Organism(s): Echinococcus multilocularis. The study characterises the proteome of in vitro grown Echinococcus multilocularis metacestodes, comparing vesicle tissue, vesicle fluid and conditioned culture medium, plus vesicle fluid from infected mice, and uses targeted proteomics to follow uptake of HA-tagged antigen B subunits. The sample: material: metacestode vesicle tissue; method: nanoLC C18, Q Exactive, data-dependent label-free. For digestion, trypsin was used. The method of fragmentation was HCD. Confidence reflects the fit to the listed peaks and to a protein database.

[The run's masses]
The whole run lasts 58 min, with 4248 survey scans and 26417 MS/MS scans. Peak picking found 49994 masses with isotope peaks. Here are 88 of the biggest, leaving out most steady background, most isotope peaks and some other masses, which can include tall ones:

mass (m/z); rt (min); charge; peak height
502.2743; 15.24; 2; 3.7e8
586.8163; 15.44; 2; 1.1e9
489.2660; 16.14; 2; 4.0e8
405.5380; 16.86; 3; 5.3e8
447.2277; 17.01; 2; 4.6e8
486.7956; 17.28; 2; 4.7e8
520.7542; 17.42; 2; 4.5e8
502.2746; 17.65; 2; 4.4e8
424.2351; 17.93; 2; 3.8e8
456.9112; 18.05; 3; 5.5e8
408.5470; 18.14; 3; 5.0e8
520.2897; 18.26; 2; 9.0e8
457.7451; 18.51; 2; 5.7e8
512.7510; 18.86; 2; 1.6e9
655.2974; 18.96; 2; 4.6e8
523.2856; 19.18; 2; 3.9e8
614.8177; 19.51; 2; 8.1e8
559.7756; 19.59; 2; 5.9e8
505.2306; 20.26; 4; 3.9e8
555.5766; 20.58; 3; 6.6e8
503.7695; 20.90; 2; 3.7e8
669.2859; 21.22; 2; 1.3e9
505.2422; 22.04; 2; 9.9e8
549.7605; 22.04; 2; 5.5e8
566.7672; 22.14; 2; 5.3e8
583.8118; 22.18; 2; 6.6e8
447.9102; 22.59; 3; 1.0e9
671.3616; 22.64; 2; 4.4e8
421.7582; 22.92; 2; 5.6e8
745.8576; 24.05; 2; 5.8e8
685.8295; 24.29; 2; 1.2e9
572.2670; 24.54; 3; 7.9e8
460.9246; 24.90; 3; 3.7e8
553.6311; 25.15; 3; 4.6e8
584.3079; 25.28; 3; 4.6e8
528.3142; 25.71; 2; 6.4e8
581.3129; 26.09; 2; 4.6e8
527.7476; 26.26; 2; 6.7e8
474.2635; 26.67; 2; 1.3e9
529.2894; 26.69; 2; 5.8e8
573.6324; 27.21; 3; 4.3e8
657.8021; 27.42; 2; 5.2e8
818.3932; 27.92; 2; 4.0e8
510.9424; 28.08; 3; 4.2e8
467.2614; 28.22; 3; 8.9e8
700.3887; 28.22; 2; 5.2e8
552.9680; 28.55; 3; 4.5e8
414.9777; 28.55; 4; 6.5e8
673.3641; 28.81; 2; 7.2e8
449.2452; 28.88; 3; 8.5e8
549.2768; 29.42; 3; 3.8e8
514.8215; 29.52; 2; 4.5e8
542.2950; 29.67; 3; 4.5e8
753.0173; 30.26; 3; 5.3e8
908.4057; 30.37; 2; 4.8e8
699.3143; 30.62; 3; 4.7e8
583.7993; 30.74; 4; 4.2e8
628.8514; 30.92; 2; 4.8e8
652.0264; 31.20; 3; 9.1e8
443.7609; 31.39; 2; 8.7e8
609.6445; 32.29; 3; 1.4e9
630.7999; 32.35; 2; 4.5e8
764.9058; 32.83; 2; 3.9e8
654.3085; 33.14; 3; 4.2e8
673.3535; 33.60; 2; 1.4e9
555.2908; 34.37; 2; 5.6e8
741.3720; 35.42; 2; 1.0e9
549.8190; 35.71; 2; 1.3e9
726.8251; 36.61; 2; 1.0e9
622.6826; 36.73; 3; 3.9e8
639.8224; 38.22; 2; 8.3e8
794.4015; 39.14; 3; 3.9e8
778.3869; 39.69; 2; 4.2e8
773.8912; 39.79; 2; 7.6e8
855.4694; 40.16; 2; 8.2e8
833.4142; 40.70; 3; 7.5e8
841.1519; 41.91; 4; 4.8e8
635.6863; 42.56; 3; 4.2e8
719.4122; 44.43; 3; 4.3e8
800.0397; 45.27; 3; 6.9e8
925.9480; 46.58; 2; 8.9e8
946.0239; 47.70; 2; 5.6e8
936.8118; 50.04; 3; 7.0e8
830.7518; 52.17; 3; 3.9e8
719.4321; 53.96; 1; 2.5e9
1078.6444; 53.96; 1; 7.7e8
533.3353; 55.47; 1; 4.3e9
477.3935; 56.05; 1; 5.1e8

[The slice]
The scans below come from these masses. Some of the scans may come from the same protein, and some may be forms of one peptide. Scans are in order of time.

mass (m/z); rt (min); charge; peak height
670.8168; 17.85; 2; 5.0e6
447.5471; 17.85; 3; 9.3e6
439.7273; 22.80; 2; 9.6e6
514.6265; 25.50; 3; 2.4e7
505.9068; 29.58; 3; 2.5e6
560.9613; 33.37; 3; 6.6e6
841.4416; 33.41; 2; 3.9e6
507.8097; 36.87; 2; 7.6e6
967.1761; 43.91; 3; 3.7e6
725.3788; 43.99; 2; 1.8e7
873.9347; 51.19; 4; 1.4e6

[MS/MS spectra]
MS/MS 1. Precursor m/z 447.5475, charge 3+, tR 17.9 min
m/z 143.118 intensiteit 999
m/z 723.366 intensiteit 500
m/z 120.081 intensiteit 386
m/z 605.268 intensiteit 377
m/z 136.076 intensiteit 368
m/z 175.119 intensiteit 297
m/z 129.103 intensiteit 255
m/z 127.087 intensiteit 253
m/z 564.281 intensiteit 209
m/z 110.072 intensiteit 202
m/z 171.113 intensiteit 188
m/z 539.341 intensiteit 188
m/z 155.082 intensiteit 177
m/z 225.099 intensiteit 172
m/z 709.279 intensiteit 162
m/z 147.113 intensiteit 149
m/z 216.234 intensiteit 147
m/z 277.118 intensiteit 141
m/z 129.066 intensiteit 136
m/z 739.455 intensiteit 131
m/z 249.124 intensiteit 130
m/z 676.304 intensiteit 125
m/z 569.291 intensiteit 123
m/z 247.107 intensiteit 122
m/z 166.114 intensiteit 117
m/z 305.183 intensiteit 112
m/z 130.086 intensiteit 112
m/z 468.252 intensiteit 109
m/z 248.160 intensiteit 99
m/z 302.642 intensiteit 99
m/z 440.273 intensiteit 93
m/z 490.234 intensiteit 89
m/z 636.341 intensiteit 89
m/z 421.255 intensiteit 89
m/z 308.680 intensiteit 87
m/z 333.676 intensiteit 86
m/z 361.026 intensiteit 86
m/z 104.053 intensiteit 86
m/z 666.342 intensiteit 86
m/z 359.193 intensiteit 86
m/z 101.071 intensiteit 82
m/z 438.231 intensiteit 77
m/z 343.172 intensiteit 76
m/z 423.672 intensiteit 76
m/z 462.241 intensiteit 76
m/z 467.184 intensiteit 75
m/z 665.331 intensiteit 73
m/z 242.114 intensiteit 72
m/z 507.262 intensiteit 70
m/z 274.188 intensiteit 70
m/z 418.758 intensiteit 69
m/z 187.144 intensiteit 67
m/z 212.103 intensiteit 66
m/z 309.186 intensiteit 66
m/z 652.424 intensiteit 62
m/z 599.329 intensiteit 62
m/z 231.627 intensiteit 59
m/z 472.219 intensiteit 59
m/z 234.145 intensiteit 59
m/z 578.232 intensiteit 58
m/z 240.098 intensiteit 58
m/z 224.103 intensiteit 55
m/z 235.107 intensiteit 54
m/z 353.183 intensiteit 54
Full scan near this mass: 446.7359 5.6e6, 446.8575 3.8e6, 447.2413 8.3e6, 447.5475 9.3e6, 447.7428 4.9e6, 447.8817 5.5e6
Fragment ions:
ion	m/z
y1 +K	147.113
y2 +T	248.160
y4 +MQ	507.262
y5 +G	564.281
y6 +T	665.331
b3 +ARD	343.172
b5 +FD	605.268
b6 +A	676.304
y1-H2O	129.103
y1-NH3	130.086
y3-NH3	359.193
Imm-Q	101.071
Imm-M	104.053
Imm-F	120.081
Ranked matches:
1) ARDFDATGMQTK 99%
Probable second peptide in the scan: GIGPTYASK (2+), giving b2 171.113, y2 234.145, y3 305.183, y5 569.291, y6 666.342, y7 723.366

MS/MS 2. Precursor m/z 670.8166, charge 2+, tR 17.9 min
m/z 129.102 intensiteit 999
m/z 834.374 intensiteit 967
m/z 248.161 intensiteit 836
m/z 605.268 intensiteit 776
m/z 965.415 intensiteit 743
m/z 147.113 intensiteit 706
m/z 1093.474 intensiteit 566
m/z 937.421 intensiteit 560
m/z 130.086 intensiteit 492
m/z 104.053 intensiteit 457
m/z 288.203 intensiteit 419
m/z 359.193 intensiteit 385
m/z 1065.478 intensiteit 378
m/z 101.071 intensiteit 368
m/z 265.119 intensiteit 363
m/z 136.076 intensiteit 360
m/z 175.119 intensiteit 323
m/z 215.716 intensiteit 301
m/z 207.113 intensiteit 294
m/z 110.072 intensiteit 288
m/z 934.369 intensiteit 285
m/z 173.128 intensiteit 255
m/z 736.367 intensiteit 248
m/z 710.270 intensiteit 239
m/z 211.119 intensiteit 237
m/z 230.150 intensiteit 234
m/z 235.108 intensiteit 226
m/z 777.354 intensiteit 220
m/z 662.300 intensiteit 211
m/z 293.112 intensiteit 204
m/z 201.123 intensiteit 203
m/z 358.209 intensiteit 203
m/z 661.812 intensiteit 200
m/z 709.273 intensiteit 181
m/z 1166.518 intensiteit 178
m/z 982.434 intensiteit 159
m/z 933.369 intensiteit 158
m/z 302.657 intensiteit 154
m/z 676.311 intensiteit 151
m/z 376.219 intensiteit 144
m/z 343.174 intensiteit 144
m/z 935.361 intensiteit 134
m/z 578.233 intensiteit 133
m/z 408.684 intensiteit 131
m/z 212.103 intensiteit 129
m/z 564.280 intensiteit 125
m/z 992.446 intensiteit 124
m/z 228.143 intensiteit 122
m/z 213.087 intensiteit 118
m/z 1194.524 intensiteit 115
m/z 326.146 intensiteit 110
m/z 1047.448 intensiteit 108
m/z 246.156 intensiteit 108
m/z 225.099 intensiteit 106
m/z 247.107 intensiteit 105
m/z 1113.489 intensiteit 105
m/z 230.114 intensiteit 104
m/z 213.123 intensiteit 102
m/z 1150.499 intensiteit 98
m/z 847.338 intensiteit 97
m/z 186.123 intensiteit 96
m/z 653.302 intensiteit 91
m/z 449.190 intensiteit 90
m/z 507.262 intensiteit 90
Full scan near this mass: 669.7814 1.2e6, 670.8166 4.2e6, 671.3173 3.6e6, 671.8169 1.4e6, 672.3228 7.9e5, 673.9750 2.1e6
Same neutral mass as scan 1, in a different charge state and at about the same time. Recurring here: that scan's b3, b5, b6, y1, y2, y4 and y5.
Fragment ions:
ion	m/z
y1 +K	147.113
y2 +T	248.161
y3 +Q	376.219
y4 +M	507.262
y5 +G	564.280
y7 +AT	736.367
y10 +DFD	1113.489
b2 +AR	228.143
b3 +D	343.174
b5 +FD	605.268
b6 +A	676.311
b7 +T	777.354
b8 +G	834.374
b9 +M	965.415
b10 +Q	1093.474
b11 +T	1194.524
y1-H2O	129.102
y1-NH3	130.086
y2-H2O	230.150
y3-H2O	358.209
y3-NH3	359.193
b2-NH3	211.119
b3-NH3	326.146
b8-H2O^2	408.684
a9	937.421
a10	1065.478
parent-H2O^2	661.812
parent-NH3^2	662.300
internal QT-H2O	212.103
internal QT	230.114
Imm-Q	101.071
Imm-M	104.053
Ranked matches:
1) ARDFDATGMQTK 99%

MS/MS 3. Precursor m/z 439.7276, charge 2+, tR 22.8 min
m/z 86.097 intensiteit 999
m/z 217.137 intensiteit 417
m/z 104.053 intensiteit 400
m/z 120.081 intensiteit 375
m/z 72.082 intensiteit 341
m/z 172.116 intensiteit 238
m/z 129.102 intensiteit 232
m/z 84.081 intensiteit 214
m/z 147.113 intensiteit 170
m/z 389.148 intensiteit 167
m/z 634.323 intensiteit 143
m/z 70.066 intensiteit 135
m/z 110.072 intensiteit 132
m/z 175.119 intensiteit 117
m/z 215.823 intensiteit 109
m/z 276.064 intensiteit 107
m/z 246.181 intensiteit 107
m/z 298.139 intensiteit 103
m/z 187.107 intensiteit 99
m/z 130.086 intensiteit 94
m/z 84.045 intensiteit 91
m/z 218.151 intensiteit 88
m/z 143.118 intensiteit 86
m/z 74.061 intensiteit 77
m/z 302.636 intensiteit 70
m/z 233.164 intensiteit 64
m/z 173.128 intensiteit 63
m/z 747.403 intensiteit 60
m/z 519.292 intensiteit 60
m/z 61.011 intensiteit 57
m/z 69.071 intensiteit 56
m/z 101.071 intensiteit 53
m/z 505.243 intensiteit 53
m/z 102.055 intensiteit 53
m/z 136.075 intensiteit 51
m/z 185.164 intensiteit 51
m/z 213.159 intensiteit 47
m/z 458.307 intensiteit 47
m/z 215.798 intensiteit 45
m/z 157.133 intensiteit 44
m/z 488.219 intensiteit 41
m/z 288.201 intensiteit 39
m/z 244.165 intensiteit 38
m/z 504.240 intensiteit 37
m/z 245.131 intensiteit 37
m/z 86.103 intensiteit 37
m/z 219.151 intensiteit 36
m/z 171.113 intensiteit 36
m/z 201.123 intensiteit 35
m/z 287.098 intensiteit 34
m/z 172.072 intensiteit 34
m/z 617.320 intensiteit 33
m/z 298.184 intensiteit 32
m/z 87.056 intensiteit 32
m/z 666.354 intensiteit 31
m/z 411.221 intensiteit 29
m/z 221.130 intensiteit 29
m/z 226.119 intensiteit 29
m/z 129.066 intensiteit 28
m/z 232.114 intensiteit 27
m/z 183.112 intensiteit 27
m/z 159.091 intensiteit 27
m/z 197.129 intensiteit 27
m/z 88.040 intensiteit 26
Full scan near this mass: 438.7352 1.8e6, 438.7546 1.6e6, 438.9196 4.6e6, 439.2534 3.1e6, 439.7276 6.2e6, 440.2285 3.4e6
Fragment ions:
ion	m/z
y1 +K	147.113
y2 +V	246.181
y4 +C[+57.0215]I	519.292
y5 +D	634.323
y6 +I	747.403
b2 +MI	245.131
y1-H2O	129.102
y1-NH3	130.086
a2	217.137
internal IV-CO	185.164
internal IV	213.159
internal DC[+57.0215]	276.064
internal IDC[+57.0215]	389.148
internal DC[+57.0215]IV	488.219
Imm-V	72.082
Imm-K-NH3	84.081
Imm-L/I	86.097
Imm-D	88.040
Imm-M	104.053
Ranked matches:
1) MIDC[+57.0215]IVK 99%

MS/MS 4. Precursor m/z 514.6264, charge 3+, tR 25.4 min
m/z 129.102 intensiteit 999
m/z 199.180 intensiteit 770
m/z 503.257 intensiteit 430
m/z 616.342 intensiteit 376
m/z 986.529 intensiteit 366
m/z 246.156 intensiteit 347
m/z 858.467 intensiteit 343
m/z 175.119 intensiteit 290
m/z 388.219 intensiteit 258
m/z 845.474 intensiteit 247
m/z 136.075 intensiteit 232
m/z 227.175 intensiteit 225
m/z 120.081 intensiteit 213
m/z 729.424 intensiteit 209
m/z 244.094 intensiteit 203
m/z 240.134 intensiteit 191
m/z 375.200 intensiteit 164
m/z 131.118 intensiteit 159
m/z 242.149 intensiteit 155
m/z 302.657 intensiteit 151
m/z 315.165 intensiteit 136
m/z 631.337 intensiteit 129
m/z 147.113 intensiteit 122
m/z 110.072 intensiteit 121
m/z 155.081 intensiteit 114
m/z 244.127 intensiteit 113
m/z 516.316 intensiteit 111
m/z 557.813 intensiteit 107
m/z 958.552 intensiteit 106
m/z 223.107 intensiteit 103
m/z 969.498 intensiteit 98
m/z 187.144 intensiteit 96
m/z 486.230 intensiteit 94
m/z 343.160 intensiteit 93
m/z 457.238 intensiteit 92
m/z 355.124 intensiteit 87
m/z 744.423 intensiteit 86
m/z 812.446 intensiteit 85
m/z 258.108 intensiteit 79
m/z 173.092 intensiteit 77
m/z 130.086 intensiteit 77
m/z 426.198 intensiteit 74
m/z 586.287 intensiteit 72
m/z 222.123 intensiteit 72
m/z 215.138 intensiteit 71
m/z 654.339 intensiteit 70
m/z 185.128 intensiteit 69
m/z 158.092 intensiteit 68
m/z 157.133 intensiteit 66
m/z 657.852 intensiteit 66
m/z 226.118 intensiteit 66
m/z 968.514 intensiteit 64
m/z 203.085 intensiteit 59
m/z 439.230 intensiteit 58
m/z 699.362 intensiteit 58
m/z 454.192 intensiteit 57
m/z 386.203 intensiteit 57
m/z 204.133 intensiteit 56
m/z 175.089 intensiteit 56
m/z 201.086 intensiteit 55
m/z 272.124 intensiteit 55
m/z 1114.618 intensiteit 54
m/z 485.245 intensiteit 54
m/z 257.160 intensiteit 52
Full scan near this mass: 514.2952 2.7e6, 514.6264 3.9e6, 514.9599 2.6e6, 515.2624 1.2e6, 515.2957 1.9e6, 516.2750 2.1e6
Fragment ions:
ion	m/z
y1 +K	147.113
y2 +G	204.133
y4 +PS	388.219
y5 +K	516.316
y6 +D	631.337
y7 +I	744.423
y8 +T	845.474
y9 +I	958.552
b2 +IQ	242.149
b5 +AGD	485.245
y1-H2O	129.102
y1-NH3	130.086
a5	457.238
Ranked matches:
1) IQAGDVITIDKPSGK 90%
Probable second peptide in the scan: LLAEKQELLQEAR (3+), giving y1 175.119, b2 227.175, y2 246.156, y3 375.200, y4 503.257, y5 616.342, y6 729.424, b7 812.446, y7 858.467, y8 986.529, y9 1114.618

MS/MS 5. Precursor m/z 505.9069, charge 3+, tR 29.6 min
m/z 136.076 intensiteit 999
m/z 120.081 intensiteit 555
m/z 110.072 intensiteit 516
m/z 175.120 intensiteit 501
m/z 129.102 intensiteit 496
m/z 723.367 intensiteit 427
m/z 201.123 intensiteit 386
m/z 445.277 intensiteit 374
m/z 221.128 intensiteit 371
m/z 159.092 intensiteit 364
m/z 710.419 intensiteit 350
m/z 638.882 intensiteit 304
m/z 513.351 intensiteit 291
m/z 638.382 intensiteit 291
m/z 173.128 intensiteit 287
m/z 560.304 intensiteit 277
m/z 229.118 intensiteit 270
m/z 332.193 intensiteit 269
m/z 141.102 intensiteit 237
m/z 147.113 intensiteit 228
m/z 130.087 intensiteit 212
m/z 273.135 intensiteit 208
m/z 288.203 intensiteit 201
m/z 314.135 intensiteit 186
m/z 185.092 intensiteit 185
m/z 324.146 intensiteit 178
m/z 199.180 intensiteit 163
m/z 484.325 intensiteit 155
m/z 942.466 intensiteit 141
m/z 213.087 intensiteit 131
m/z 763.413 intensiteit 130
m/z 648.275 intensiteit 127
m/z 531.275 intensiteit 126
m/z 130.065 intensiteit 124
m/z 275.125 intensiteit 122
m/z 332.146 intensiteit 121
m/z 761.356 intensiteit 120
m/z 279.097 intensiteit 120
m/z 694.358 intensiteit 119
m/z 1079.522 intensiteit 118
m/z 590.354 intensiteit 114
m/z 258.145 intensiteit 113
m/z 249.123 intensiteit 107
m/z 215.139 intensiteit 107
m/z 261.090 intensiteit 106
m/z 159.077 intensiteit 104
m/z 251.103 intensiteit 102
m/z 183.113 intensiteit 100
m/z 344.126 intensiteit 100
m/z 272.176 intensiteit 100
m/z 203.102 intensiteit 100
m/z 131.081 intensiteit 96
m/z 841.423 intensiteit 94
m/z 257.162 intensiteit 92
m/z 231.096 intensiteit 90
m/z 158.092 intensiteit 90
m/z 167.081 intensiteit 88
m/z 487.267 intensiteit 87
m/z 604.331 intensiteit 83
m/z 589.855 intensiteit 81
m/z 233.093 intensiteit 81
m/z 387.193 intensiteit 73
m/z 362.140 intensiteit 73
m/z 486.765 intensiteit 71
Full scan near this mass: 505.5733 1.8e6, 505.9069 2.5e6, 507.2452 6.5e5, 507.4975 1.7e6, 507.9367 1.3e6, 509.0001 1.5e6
Fragment ions:
ion	m/z
y1 +K	147.113
y3 +GQ	332.193
y4 +L	445.277
y5 +D	560.304
y6 +Y	723.367
b2 +TT	203.102
b3 +E	332.146
y1-H2O	129.102
y1-NH3	130.087
y2-H2O	257.162
y2-NH3	258.145
b2-H2O	185.092
b3-H2O	314.135
internal TEM-H2O	344.126
internal TEM	362.140
Imm-Y	136.076
Ranked matches:
1) TTEMETVYDLGQK with an M+1 precursor 99%

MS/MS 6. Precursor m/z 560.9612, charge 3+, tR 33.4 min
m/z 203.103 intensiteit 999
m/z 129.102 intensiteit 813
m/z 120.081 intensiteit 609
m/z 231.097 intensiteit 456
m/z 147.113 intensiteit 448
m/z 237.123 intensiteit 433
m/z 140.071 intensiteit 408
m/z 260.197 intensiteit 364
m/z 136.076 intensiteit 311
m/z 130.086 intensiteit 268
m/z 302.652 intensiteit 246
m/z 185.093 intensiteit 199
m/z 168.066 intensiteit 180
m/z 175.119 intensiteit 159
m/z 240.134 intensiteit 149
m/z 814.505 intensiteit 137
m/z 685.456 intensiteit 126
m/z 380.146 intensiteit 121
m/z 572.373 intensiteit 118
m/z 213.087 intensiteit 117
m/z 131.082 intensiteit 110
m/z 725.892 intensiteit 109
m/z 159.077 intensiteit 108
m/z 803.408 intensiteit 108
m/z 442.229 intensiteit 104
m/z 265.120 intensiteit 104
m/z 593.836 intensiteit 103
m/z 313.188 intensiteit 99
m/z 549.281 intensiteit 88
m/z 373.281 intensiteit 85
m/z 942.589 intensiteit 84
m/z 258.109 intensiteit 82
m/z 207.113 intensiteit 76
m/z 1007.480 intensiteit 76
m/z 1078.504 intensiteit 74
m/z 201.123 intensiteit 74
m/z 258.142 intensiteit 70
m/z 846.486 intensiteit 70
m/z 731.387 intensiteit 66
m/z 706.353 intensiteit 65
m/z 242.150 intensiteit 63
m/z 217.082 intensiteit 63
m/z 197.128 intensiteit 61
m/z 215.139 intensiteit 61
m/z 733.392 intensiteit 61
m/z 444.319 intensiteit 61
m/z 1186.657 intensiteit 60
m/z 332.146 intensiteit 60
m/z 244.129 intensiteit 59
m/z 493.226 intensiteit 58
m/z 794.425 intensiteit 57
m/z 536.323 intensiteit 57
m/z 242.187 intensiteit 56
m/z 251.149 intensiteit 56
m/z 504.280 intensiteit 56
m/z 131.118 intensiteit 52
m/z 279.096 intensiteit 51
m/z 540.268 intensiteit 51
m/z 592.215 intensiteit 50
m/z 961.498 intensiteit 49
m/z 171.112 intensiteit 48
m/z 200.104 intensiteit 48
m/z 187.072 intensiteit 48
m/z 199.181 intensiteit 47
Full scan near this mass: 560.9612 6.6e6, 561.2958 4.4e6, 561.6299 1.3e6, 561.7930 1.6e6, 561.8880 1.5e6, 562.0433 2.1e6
Fragment ions:
ion	m/z
y1 +K	147.113
y2 +L	260.197
y3 +I	373.281
y4 +A	444.319
y5 +Q	572.373
y6 +I	685.456
y7 +E	814.505
y8 +K	942.589
y9^2 +E	536.323
y10 +D	1186.657
y10^2	593.836
y12^2 +TY	725.892
b2 +TE	231.097
b3 +T	332.146
y1-H2O	129.102
y1-NH3	130.086
y2-H2O	242.187
b2-H2O	213.087
b5-H2O	592.215
a2	203.103
internal QA	200.104
internal TY-CO	237.123
internal EK-H2O	240.134
internal IQ	242.150
internal EK	258.142
internal TY	265.120
internal YD	279.096
internal IQA	313.188
internal TYD	380.146
internal EIQA	442.229
Imm-Y	136.076
Ranked matches:
1) TETYDEKEIQAILK 99%

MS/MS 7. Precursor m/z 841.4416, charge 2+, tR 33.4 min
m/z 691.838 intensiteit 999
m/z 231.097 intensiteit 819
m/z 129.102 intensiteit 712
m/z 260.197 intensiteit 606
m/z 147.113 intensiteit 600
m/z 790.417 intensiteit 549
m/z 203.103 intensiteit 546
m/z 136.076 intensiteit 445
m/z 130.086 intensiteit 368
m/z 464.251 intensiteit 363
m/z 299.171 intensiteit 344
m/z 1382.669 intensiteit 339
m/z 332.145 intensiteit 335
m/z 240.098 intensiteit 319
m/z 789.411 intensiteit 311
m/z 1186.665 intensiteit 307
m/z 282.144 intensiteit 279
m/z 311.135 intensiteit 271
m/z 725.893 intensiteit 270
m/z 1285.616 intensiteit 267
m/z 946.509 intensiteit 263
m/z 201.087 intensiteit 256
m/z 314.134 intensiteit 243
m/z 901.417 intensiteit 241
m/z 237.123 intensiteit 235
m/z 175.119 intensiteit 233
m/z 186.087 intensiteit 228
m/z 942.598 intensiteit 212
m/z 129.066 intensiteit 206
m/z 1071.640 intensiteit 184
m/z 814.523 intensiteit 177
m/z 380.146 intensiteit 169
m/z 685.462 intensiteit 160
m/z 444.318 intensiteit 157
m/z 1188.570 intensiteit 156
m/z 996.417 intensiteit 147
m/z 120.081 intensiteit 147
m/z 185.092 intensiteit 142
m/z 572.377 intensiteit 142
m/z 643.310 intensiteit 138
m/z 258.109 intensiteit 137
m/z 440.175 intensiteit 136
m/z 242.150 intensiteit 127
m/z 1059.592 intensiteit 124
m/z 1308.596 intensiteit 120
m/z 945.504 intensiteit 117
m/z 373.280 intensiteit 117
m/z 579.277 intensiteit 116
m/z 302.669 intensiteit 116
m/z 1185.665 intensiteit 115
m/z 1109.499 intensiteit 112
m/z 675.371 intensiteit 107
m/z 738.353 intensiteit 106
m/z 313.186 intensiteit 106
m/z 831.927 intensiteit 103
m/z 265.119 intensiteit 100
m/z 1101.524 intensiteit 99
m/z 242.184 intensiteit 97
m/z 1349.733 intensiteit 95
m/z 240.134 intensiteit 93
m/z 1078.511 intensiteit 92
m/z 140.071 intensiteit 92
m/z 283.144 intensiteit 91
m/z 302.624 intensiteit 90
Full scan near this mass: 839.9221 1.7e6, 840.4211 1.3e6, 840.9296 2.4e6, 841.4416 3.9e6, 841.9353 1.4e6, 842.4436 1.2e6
Fragment ions:
ion	m/z
y1 +K	147.113
y2 +L	260.197
y3 +I	373.280
y4 +A	444.318
y5 +Q	572.377
y6 +I	685.462
y8 +KE	942.598
y9 +E	1071.640
y10 +D	1186.665
y11 +Y	1349.733
y11^2	675.371
y12^2 +T	725.893
y13^2 +E	790.417
b2 +TE	231.097
b3 +T	332.145
b8	996.417
b9 +I	1109.499
b11 +QA	1308.596
y1-H2O	129.102
y1-NH3	130.086
y2-H2O	242.184
b3-H2O	314.134
a2	203.103
parent-H2O^2	831.927
internal TY-CO	237.123
internal IQ	242.150
internal TY	265.119
internal IQA	313.186
internal TYD	380.146
Imm-Y	136.076
Ranked matches:
1) TETYDEKEIQAILK with an M+1 precursor 99%

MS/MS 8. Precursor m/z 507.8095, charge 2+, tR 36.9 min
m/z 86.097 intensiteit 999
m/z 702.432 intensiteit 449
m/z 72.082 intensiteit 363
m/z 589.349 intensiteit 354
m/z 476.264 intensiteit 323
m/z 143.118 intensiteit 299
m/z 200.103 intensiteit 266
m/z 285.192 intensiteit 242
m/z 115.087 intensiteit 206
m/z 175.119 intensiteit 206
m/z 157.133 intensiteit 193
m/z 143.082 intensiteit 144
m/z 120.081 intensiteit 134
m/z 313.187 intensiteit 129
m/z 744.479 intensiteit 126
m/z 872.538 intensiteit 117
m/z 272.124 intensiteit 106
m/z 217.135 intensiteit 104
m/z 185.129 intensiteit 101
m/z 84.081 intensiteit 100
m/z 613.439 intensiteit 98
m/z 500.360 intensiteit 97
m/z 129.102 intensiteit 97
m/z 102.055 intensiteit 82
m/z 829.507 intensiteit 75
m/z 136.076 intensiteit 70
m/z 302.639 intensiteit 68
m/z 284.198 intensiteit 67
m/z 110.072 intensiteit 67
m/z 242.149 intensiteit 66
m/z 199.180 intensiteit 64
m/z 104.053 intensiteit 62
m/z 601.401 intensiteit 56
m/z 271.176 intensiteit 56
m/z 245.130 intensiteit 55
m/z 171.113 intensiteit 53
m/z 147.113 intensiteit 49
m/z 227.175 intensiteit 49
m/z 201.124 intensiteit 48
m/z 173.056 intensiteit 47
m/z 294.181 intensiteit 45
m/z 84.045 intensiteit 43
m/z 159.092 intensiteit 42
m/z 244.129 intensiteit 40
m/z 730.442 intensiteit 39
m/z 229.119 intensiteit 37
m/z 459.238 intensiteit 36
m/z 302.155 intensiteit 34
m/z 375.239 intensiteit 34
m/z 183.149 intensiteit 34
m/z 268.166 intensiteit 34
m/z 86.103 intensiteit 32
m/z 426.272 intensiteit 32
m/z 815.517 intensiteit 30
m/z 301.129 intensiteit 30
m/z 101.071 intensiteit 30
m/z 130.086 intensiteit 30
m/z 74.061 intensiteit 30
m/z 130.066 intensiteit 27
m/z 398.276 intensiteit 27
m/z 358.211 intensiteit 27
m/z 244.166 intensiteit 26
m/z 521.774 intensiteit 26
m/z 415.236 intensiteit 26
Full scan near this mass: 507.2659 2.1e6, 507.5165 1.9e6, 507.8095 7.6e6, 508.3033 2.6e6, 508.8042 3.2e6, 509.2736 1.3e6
Fragment ions:
ion	m/z
y1 +R	175.119
y4 +GMI	476.264
y5 +L	589.349
y6 +I	702.432
y7 +I	815.517
y8 +G	872.538
b2 +AA	143.082
b3 +G	200.103
b4 +I	313.187
b5 +I	426.272
y2-NH3	271.176
y4-NH3	459.238
a2	115.087
a4	285.192
a5	398.276
internal GI-CO	143.118
internal GI	171.113
internal II-CO	199.180
internal MI-CO	217.135
internal II	227.175
internal AGI	242.149
internal MI	245.130
internal GII	284.198
internal LGM	302.155
internal ILGM	415.236
Imm-L/I	86.097
Imm-M	104.053
Ranked matches:
1) AAGIILGMIR 99%

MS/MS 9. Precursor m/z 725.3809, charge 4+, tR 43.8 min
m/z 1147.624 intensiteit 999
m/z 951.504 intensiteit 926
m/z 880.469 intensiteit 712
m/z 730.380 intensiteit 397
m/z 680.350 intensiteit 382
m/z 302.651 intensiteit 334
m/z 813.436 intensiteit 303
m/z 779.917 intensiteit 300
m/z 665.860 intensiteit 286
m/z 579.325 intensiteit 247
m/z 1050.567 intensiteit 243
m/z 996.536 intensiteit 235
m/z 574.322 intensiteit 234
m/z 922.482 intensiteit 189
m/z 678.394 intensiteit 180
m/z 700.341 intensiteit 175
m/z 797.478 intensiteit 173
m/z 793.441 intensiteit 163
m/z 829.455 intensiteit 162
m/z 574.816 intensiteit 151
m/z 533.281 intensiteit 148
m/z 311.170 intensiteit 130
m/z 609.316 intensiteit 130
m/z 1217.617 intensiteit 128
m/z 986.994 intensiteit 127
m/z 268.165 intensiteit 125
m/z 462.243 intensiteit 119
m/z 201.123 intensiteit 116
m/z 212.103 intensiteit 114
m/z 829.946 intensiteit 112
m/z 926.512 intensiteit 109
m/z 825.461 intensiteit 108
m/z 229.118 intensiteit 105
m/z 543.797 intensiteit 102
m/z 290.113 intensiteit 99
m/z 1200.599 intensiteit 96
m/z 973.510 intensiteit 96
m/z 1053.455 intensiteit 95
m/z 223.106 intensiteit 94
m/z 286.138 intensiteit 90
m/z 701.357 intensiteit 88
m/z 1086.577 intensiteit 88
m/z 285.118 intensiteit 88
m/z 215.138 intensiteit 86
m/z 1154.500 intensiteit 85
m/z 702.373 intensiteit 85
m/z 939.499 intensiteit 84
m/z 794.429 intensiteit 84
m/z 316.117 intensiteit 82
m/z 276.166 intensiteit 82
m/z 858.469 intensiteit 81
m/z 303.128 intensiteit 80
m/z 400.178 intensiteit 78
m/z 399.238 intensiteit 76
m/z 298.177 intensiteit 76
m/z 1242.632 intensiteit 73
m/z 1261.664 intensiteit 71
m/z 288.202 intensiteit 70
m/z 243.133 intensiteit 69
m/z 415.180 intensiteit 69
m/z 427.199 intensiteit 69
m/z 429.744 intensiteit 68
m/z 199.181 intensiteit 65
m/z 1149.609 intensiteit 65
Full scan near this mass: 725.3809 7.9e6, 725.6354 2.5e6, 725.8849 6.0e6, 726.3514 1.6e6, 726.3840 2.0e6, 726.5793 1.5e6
Fragment ions:
ion	m/z
y8	702.373
y9 +R	858.469
y9^2	429.744
y10 +D	973.510
y11 +I	1086.577
y11^2	543.797
y12 +M	1217.617
y12^2	609.316
y13^2 +I	665.860
y14^2 +E	730.380
y15^2 +V	779.917
y16^2 +V	829.455
y18^2 +GE	922.482
y19^2 +E	986.994
b6	700.341
b7 +I	813.436
b8 +I	926.512
y2-NH3	201.123
y12-NH3	1200.599
internal GEV	286.138
internal EGEV	415.180
Ranked matches:
1) IKEEAEIIEGEVVEIMIDRPATGTGAK 99%

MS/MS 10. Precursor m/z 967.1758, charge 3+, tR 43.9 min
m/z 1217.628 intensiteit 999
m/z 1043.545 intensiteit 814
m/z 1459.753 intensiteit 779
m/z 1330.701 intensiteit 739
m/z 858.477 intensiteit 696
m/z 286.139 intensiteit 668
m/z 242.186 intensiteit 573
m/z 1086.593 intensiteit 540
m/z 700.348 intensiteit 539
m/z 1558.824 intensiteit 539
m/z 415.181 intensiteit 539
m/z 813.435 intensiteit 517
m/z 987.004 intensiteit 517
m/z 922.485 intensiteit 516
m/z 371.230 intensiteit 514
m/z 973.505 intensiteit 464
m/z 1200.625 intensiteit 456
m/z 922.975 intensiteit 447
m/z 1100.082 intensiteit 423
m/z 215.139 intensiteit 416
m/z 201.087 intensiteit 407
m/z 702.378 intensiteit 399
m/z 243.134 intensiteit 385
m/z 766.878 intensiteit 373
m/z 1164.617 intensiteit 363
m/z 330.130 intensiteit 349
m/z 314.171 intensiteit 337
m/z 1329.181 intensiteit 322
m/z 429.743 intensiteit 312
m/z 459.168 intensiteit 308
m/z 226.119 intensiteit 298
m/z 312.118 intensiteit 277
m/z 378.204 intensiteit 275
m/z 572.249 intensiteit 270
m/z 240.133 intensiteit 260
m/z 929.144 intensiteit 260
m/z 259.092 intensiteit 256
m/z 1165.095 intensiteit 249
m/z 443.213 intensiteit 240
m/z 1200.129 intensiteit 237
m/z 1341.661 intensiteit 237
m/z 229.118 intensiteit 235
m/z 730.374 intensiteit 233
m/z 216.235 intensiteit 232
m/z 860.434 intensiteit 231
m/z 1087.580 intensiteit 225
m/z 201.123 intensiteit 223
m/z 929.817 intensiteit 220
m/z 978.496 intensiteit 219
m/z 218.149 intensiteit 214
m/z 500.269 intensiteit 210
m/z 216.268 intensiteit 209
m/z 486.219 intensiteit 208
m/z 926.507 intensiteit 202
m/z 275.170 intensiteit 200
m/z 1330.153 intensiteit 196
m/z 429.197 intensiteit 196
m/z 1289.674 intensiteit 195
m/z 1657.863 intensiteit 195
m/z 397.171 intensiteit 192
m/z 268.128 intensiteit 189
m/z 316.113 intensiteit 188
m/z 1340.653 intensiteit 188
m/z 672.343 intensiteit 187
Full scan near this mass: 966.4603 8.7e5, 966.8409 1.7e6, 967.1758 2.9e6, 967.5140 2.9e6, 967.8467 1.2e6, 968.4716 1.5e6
Fragment ions:
ion	m/z
y2 +AK	218.149
y3 +G	275.170
y8	702.378
y9 +R	858.477
y9^2	429.743
y10 +D	973.505
y11 +I	1086.593
y12 +M	1217.628
y13 +I	1330.701
y14 +E	1459.753
y14^2	730.374
y15 +V	1558.824
y18^2 +GEV	922.485
y19^2 +E	987.004
y20^2 +I	1043.545
y21^2 +I	1100.082
y22^2 +E	1164.617
y23^2 +A	1200.129
y25^2 +EE	1329.181
y26^3 +K	929.144
b2 +IK	242.186
b3 +E	371.230
b4 +E	500.269
b6 +AE	700.348
b7 +I	813.435
b8 +I	926.507
y2-NH3	201.123
y19-NH3^2	978.496
internal EA	201.087
internal EI-CO	215.139
internal EV	229.118
internal EI	243.134
internal EE	259.092
internal GEV-H2O	268.128
internal GEV	286.139
internal EEA-H2O	312.118
internal AEI	314.171
internal EGE	316.113
internal EEA	330.130
internal EGEV	415.181
internal IEGE	429.197
internal EAEI	443.213
internal EEAE	459.168
y23^2 iso1	1200.625
Ranked matches:
1) IKEEAEIIEGEVVEIMIDRPATGTGAK with an M+1 precursor 99%

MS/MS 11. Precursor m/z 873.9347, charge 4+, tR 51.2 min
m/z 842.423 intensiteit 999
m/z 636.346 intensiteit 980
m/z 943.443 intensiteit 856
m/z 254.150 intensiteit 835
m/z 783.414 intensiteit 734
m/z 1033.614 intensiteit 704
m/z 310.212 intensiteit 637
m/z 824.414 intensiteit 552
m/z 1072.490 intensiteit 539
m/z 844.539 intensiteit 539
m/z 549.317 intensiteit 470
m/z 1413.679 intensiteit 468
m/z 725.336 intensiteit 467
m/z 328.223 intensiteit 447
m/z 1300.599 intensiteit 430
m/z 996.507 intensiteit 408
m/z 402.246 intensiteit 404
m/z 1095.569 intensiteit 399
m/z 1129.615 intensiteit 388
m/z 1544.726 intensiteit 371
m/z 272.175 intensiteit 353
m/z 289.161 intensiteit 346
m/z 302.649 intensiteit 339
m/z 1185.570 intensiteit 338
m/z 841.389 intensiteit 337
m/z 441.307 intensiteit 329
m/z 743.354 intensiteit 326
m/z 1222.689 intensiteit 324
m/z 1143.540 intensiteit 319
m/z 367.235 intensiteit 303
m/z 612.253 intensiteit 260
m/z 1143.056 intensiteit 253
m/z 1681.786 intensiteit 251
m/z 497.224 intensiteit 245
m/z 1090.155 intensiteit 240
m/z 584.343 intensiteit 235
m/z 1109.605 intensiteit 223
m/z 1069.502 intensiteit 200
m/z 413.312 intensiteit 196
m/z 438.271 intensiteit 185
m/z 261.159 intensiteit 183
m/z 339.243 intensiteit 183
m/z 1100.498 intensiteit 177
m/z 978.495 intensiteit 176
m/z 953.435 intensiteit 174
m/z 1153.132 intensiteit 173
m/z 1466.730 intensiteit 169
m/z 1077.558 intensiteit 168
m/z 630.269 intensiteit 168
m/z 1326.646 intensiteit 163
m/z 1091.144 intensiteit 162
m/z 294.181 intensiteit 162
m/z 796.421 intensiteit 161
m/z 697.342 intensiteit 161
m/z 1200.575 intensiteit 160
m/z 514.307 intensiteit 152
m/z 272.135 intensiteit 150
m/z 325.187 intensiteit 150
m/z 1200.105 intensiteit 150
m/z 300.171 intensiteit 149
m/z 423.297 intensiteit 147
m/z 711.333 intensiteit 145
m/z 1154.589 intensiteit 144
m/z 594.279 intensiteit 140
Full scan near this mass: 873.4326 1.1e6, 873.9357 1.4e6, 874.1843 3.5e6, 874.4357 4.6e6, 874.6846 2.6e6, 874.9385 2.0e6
Fragment ions:
ion	m/z
y2 +NR	289.161
y3 +L	402.246
y4 +F	549.317
y5 +S	636.346
y6 +F	783.414
y7 +C[+57.0215]	943.443
y8 +E	1072.490
y9 +I	1185.570
y10 +D	1300.599
y11 +L	1413.679
y12 +M	1544.726
y13 +H	1681.786
y13^2	841.389
y14^3 +V	594.279
y17^2 +IDE	1069.502
y18^2 +F	1143.056
b6	630.269
b7 +I	743.354
b8 +V	842.423
b10 +PG	996.507
b11 +V	1095.569
b21^2	1154.589
y2-NH3	272.135
b6-H2O	612.253
b7-H2O	725.336
b8-H2O	824.414
b10-H2O	978.495
b11-H2O	1077.558
internal VPG	254.150
internal LF	261.159
internal IVP	310.212
internal IVPG	367.235
Ranked matches:
1) EEGKADIVPGVLFIDEVHMLDIEC[+57.0215]FSFLNR 99%

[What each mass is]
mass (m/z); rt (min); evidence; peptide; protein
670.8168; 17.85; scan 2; ARDFDATGMQTK; RuvB-like helicase (A0A068Y0G5)
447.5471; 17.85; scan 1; ARDFDATGMQTK; RuvB-like helicase (A0A068Y0G5)
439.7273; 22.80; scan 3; MIDC[+57.0215]IVK; RuvB-like helicase (A0A068Y0G5)
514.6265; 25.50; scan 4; IQAGDVITIDKPSGK; RuvB-like helicase (A0A068Y0G5)
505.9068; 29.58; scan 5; TTEMETVYDLGQK with an M+1 precursor; RuvB-like helicase (A0A068Y0G5)
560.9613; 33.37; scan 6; TETYDEKEIQAILK; RuvB-like helicase (A0A068Y0G5)
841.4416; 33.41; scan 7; TETYDEKEIQAILK with an M+1 precursor; RuvB-like helicase (A0A068Y0G5)
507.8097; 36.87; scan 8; AAGIILGMIR; RuvB-like helicase (A0A068Y0G5)
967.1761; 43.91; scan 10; IKEEAEIIEGEVVEIMIDRPATGTGAK with an M+1 precursor; RuvB-like helicase (A0A068Y0G5)
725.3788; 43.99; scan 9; IKEEAEIIEGEVVEIMIDRPATGTGAK; RuvB-like helicase (A0A068Y0G5)
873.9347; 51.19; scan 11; EEGKADIVPGVLFIDEVHMLDIEC[+57.0215]FSFLNR; RuvB-like helicase (A0A068Y0G5)

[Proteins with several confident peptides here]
- Scans 1, 2, 3, 4, 5, 6, 7, 8, 9, 10 and 11: 8 peptides of RuvB-like helicase (EmuJ_000332300, A0A068Y0G5). These scans cover residues 55-64, 131-157, 165-184, 187-201, 212-223, 285-314 and 359-372 of its 472 residues.